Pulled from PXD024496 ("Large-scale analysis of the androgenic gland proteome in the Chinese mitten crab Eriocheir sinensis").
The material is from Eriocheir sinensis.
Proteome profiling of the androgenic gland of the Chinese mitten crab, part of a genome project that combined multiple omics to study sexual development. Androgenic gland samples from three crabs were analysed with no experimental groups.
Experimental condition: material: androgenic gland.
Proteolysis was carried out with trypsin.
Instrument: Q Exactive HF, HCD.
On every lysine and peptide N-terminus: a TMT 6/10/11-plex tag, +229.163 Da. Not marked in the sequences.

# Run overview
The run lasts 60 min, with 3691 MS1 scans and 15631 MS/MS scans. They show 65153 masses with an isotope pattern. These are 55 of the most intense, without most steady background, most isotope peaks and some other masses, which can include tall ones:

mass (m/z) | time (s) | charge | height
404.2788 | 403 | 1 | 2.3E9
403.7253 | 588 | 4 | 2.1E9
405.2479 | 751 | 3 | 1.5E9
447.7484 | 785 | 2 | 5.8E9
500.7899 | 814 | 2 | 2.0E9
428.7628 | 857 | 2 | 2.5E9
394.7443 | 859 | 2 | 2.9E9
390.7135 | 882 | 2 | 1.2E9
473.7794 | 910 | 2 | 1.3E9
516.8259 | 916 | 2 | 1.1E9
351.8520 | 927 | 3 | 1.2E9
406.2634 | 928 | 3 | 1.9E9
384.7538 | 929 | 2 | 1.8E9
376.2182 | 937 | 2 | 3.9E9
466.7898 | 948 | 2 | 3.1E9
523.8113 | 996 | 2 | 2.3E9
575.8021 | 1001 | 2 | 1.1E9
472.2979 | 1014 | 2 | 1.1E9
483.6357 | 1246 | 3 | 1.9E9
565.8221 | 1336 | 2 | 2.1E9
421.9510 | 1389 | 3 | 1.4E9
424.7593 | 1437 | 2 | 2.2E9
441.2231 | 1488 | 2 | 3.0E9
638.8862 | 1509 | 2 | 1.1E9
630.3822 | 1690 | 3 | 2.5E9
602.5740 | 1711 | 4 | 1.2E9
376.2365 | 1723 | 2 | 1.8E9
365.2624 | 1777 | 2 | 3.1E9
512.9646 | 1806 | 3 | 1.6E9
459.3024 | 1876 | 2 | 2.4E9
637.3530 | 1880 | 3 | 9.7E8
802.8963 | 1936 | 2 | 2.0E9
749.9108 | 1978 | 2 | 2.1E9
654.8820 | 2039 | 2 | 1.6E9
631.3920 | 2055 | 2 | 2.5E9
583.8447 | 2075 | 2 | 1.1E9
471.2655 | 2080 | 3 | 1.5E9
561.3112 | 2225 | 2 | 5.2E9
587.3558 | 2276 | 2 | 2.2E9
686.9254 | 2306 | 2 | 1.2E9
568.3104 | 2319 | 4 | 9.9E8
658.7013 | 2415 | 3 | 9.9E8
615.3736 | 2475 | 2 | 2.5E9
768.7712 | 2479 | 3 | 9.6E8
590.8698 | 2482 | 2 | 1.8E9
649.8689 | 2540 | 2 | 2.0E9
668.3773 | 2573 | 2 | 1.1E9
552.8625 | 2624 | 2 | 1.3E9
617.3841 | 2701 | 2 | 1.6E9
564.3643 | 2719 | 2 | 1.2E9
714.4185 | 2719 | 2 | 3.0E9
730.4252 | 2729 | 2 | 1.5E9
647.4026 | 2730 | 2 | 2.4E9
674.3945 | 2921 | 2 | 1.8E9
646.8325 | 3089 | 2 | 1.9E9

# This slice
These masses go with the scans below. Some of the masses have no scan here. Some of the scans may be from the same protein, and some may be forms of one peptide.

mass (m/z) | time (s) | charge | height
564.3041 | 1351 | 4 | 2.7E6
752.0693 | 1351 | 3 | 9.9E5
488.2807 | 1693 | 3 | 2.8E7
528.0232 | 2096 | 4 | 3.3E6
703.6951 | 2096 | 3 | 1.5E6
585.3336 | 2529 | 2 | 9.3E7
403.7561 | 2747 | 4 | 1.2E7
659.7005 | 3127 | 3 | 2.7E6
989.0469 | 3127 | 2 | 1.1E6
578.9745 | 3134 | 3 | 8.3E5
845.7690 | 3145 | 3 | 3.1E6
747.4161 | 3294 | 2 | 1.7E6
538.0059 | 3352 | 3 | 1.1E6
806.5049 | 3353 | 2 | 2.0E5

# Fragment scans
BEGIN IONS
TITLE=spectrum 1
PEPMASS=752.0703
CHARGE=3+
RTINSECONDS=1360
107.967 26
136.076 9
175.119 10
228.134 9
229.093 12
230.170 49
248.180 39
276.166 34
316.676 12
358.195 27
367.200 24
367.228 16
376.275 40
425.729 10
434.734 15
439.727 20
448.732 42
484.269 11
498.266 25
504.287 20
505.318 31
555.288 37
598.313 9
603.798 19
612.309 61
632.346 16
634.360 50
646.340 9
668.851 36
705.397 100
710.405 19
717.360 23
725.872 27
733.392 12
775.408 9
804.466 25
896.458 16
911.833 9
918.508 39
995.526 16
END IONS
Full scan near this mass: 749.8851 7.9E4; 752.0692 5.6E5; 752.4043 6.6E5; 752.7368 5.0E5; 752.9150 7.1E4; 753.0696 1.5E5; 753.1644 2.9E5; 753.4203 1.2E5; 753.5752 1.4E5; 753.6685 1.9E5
Peaks accounted for: {"136.076": "imm. Y", "228.134": "int(NL)", "229.093": "int(NN)", "230.170": "cleaved tag", "316.676": "b3++", "358.195": "b4-H2O++", "367.200": "b4++", "367.228": "b1", "376.275": "y1", "439.727": "b5-H2O++", "448.732": "b5++", "498.266": "b6++", "504.287": "b2", "505.318": "y2", "555.288": "b7++", "603.798": "b8-NH3++", "612.309": "b8++", "632.346": "b3", "634.360": "y3", "668.851": "b9++", "705.397": "y4", "717.360": "b10-NH3++", "725.872": "b10++", "733.392": "b4", "775.408": "b11++", "804.466": "y5", "896.458": "b5", "918.508": "y6", "995.526": "b6"}
Ranked matches:
* HHQTYVNNLNVAEEK: 0.99
Protein: Superoxide dismutase (I6VM78, Eriocheir sinensis)

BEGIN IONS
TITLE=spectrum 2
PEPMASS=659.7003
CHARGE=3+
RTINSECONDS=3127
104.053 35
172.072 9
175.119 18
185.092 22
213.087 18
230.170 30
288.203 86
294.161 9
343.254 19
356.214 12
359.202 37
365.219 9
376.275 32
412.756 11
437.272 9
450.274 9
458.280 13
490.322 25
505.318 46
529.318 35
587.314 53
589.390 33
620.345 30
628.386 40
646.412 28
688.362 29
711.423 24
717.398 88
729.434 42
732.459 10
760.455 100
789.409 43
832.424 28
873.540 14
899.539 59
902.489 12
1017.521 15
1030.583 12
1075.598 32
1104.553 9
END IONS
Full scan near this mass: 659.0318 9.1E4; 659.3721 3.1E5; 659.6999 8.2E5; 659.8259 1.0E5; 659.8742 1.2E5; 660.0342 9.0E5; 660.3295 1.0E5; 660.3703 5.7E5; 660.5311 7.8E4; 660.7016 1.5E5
Peaks accounted for: {"104.053": "imm. M", "185.092": "int(DP-CO)", "213.087": "int(DP)", "230.170": "cleaved tag", "359.202": "y4++", "376.275": "y1", "458.280": "b2", "505.318": "y2", "529.318": "b3", "620.345": "y3", "628.386": "b4", "711.423": "b5-H2O", "717.398": "y4", "729.434": "b5", "832.424": "y5", "899.539": "b7", "1030.583": "b8"}
Ranked matches:
* DLAVTLGMIDPDEK at M+2: 0.98
Protein: 1-Cys peroxiredoxin (PRX6, C5H3W2, Eriocheir sinensis)

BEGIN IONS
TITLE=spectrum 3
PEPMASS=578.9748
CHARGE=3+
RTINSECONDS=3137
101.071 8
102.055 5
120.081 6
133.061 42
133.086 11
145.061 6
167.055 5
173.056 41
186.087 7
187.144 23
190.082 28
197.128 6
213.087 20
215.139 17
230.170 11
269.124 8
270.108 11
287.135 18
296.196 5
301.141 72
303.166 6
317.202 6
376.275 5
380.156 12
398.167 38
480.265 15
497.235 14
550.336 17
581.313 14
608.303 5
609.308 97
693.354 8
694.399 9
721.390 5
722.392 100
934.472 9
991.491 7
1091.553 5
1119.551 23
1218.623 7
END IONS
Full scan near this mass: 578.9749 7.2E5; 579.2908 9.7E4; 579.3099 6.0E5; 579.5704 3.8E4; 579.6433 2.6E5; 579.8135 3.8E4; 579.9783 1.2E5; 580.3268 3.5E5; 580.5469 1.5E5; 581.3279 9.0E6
Peaks accounted for: {"101.071": "imm. Q", "102.055": "imm. E", "133.061": "y1", "173.056": "y2-NH3", "186.087": "int(GQ)", "187.144": "int(IT-CO)", "190.082": "y2", "197.128": "int(IT-H2O)", "213.087": "int(PD)", "215.139": "int(IT)", "230.170": "cleaved tag", "270.108": "int(PDG)", "303.166": "y3", "317.202": "b1", "398.167": "int(PDGQ)", "480.265": "b2", "497.235": "int(PDGQV)", "581.313": "a3", "609.308": "b3", "694.399": "a4", "722.392": "b4", "934.472": "b6", "991.491": "b7", "1091.553": "a8", "1119.551": "b8", "1218.623": "b9"}
Ranked matches:
* SYELPDGQVITIGN: 0.99
Protein: Skeletal muscle actin 1 (ActSK1, A0A0B5J9E4, Eriocheir sinensis)

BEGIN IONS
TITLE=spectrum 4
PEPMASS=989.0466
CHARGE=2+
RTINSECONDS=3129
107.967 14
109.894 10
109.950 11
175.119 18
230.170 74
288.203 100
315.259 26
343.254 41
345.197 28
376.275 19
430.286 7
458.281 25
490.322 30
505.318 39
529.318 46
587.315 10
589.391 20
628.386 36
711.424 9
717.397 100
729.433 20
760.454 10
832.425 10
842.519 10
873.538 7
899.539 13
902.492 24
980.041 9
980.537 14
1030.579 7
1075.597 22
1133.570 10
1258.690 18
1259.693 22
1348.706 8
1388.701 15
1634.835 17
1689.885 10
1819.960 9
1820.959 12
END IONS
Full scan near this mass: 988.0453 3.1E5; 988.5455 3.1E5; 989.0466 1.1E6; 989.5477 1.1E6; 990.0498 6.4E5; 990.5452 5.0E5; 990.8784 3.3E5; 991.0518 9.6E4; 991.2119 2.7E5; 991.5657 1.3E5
Peaks accounted for: {"230.170": "cleaved tag", "345.197": "b1", "376.275": "y1", "430.286": "a2", "458.281": "b2", "505.318": "y2", "529.318": "b3", "628.386": "b4", "711.424": "b5-H2O", "717.397": "y4", "729.433": "b5", "832.425": "y5", "842.519": "b6", "899.539": "b7", "1030.579": "b8", "1133.570": "y8", "1258.690": "b10", "1259.693": "b10 isotope"}
Ranked matches:
* DLAVTLGMIDPDEK at M+2: 0.99
Protein: 1-Cys peroxiredoxin (PRX6, C5H3W2, Eriocheir sinensis)

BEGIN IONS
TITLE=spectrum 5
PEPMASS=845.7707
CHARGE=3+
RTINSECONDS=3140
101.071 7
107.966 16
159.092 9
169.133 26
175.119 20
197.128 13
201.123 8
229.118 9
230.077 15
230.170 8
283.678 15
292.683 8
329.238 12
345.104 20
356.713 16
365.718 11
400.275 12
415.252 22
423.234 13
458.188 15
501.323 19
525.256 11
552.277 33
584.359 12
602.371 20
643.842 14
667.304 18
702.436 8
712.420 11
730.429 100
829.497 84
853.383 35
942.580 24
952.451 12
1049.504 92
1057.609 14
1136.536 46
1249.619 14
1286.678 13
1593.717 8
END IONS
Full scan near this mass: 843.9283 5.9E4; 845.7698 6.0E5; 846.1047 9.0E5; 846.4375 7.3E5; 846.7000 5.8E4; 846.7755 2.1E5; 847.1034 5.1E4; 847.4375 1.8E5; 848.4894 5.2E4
Peaks accounted for: {"175.119": "y1", "230.170": "cleaved tag", "501.323": "b3", "584.359": "b4-H2O", "602.371": "b4"}
Ranked matches:
* LTGTVFLAPPTTSMAPGDMEIR at M+1: 0.40
* anything else: 0.60
Protein: 5'-3' exoribonuclease 1 (Xrn1, A0A2I6QAZ7, Eriocheir sinensis), if the peptide is right

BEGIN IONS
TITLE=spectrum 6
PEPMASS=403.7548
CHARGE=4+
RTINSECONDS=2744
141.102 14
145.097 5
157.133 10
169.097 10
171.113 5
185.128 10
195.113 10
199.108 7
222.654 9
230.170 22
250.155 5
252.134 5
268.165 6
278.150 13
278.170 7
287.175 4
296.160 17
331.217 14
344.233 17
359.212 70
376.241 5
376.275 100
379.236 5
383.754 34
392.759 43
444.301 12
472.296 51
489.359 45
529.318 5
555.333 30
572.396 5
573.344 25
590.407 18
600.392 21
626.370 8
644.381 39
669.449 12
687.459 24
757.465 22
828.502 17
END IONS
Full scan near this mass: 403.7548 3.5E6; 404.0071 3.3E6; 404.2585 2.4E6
Peaks accounted for: {"141.102": "int(AP-CO)", "157.133": "int(AL-CO)", "169.097": "int(AP)", "171.113": "int(PT-CO)", "185.128": "int(AL)", "195.113": "int(PP)", "199.108": "int(PT)", "230.170": "cleaved tag", "278.150": "int(PPT-H2O)", "296.160": "int(PPT)", "331.217": "a1", "344.233": "y4++", "359.212": "b1", "376.275": "y1", "379.236": "int(LAPP)", "383.754": "y5-H2O++", "392.759": "y5++", "444.301": "a2", "472.296": "b2", "489.359": "y2", "555.333": "b3-H2O", "572.396": "y3-H2O", "573.344": "b3", "590.407": "y3", "626.370": "b4-H2O", "644.381": "b4", "669.449": "y4-H2O", "687.459": "y4", "757.465": "b5", "828.502": "b6"}
Ranked matches:
* EITALAPPTIK: 0.90
Protein: Skeletal muscle actin 1 (ActSK1, A0A0B5J9E4, Eriocheir sinensis)

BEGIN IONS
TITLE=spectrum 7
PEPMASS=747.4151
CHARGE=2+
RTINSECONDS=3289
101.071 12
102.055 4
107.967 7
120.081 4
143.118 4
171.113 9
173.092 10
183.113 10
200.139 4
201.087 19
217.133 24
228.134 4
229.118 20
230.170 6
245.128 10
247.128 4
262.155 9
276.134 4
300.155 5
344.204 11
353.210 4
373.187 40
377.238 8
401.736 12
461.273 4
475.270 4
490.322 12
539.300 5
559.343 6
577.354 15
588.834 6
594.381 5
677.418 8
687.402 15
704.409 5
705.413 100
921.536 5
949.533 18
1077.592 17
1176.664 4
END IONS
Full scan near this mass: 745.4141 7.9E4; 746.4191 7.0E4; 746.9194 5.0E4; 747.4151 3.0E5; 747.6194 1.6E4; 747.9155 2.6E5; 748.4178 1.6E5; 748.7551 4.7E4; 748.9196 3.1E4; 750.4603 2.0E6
Peaks accounted for: {"101.071": "imm. Q", "102.055": "imm. E", "120.081": "imm. F", "143.118": "int(VA-CO)", "171.113": "int(VA)", "173.092": "int(AE-CO)", "200.139": "int(QV-CO)", "201.087": "int(AE)", "217.133": "int(PF-CO)", "228.134": "int(QV)", "229.118": "y2-H2O", "230.170": "cleaved tag", "245.128": "int(PF)", "247.128": "y2", "276.134": "int(FQ)", "300.155": "y3-H2O", "373.187": "int(QPF)", "377.238": "b1", "490.322": "b2", "559.343": "b3-H2O", "577.354": "b3", "677.418": "a4", "687.402": "b4-H2O", "705.413": "b4", "921.536": "a6", "949.533": "b6", "1077.592": "b7", "1176.664": "b8"}
Ranked matches:
* FLSQPFQVAEV: 0.99
Protein: ATP synthase subunit beta (ATPase, A0AAF0Z413, Eriocheir sinensis)

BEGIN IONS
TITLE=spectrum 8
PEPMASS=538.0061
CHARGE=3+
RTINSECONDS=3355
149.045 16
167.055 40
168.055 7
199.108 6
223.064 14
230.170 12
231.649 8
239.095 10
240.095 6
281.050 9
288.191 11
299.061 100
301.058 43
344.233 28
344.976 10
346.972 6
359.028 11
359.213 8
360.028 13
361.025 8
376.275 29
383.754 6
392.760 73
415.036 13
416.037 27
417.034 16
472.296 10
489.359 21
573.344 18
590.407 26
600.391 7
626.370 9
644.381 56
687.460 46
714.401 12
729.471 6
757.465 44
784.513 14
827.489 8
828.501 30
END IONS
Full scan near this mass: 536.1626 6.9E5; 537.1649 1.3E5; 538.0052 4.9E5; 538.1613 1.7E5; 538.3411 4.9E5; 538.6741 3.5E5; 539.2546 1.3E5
Same neutral mass as scan 6, in a different charge state, but 10 min later. The peaks in common include scan 6's b5, b6, y1, y2, y3, y4, y4++ and y5++.
Peaks accounted for: {"199.108": "int(PT)", "230.170": "cleaved tag", "344.233": "y4++", "359.213": "b1", "376.275": "y1", "383.754": "y5-H2O++", "392.760": "y5++", "472.296": "b2", "489.359": "y2", "573.344": "b3", "590.407": "y3", "626.370": "b4-H2O", "644.381": "b4", "687.460": "y4", "729.471": "a5", "757.465": "b5", "784.513": "y5", "828.501": "b6"}
Ranked matches:
* EITALAPPTIK: 0.99
Protein: Skeletal muscle actin 1 (ActSK1, A0A0B5J9E4, Eriocheir sinensis)

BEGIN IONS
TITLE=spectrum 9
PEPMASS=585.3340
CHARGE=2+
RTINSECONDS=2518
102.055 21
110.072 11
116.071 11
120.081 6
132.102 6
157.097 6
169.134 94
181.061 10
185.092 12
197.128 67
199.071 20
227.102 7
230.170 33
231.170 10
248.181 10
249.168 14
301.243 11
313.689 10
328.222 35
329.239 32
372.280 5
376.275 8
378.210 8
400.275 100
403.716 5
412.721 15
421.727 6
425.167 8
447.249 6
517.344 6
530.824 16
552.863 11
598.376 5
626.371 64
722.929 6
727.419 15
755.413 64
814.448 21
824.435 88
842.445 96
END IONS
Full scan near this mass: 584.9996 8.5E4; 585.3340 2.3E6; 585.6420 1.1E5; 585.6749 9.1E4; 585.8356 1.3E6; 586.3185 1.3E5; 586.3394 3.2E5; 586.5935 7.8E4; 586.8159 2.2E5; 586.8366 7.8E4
Peaks accounted for: {"102.055": "imm. E", "132.102": "y1", "157.097": "int(SP-CO)", "169.134": "int(PV-CO)", "185.092": "int(SP)", "197.128": "int(PV)", "227.102": "int(PE)", "230.170": "cleaved tag", "231.170": "y2", "301.243": "a1", "328.222": "y3", "329.239": "b1", "372.280": "a2", "400.275": "b2", "598.376": "a4", "626.371": "b4", "727.419": "a5", "755.413": "b5", "814.448": "a6", "824.435": "b6-H2O", "842.445": "b6"}
Ranked matches:
* VAPEESPVL: 0.99
Protein: Skeletal muscle actin 1 (ActSK1, A0A0B5J9E4, Eriocheir sinensis)

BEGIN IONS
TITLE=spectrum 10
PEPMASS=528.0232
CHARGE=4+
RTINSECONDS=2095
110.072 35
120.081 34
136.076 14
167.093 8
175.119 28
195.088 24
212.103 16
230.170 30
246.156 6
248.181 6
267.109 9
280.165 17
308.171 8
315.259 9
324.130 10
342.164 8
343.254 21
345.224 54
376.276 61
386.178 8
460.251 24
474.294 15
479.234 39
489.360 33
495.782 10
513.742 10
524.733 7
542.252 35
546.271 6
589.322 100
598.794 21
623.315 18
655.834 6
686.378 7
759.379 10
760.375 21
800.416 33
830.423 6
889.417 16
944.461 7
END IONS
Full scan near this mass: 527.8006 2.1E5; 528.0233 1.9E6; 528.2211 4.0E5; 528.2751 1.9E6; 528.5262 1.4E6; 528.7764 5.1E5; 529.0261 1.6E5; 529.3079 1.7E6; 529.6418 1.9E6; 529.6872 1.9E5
Peaks accounted for: {"110.072": "imm. H", "136.076": "imm. Y", "167.093": "int(GH-CO)", "175.119": "y1", "195.088": "int(GH)", "212.103": "int(PN)", "230.170": "cleaved tag", "246.156": "y2", "267.109": "int(HE)", "308.171": "int(IGH)", "315.259": "a1", "324.130": "int(GHE)", "343.254": "b1", "345.224": "y3", "460.251": "y4", "474.294": "b2", "513.742": "y8++", "542.252": "y9++", "589.322": "b3", "598.794": "y10++", "623.315": "y5", "686.378": "b4", "760.375": "y6", "800.416": "b5", "889.417": "y7"}
Ranked matches:
* IMDPNIIGHEHYN(deam)VAR: 0.99
Protein: ATP synthase subunit beta (ATPase, A0AAF0Z413, Eriocheir sinensis)

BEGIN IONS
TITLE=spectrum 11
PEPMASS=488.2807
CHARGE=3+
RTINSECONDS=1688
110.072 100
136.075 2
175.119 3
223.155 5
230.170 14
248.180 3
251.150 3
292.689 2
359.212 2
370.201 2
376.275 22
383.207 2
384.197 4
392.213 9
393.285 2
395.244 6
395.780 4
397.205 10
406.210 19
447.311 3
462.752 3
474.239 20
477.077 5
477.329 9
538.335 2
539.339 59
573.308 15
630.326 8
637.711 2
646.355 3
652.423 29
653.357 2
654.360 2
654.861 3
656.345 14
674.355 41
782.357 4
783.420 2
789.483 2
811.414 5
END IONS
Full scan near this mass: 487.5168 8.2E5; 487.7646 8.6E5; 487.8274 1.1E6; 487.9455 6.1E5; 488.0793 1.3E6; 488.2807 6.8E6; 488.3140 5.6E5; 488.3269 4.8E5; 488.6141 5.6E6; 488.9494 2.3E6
Peaks accounted for: {"110.072": "imm. H", "136.075": "imm. Y", "223.155": "int(HL-CO)", "230.170": "cleaved tag", "251.150": "int(HL)", "359.212": "b1", "376.275": "y1", "395.244": "y4++", "397.205": "b5-H2O++", "406.210": "b5++", "462.752": "b6++", "474.239": "b2", "539.339": "y2", "573.308": "b3", "652.423": "y3", "656.345": "b4-H2O", "674.355": "b4", "783.420": "a5", "789.483": "y4", "811.414": "b5"}
Ranked matches:
* EDVTHLYK: 0.99
Protein: protein-glutamine gamma-glutamyltransferase (A0A0P0II04, Eriocheir sinensis)

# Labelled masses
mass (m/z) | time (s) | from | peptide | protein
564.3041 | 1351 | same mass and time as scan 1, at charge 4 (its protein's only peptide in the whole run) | HHQTYVNNLNVAEEK | Superoxide dismutase (I6VM78) (rests on one peptide)
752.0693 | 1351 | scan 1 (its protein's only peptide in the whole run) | HHQTYVNNLNVAEEK | Superoxide dismutase (I6VM78) (rests on one peptide)
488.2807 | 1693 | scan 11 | EDVTHLYK | protein-glutamine gamma-glutamyltransferase (A0A0P0II04)
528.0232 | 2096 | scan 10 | IMDPNIIGHEHYN(deam)VAR | ATPase
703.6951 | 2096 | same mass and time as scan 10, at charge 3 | IMDPNIIGHEHYN(deam)VAR | ATPase
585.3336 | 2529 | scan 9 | VAPEESPVL | ActSK1
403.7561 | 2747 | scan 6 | EITALAPPTIK | ActSK1
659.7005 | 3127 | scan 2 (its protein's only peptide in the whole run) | DLAVTLGMIDPDEK at M+2 | PRX6 (rests on one peptide)
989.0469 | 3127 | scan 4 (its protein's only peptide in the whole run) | DLAVTLGMIDPDEK at M+2 | PRX6 (rests on one peptide)
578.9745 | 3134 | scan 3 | SYELPDGQVITIGN | ActSK1
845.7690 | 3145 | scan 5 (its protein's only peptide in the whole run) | LTGTVFLAPPTTSMAPGDMEIR at M+1 (only a guess) | Xrn1, if the peptide is right (rests on one peptide)
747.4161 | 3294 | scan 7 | FLSQPFQVAEV | ATPase
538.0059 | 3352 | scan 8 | EITALAPPTIK | ActSK1
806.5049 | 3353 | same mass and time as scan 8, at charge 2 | EITALAPPTIK | ActSK1

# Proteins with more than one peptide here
- Scans 3, 6, 8 and 9: 3 peptides of Skeletal muscle actin 1 (ActSK1, A0A0B5J9E4, Eriocheir sinensis). These scans cover residues 97-105, 240-253 and 317-327 of its 376 residues.
- Scans 7 and 10: 2 peptides of ATP synthase subunit beta (ATPase, A0AAF0Z413, Eriocheir sinensis). These scans cover residues 404-419 and 460-470 of its 525 residues.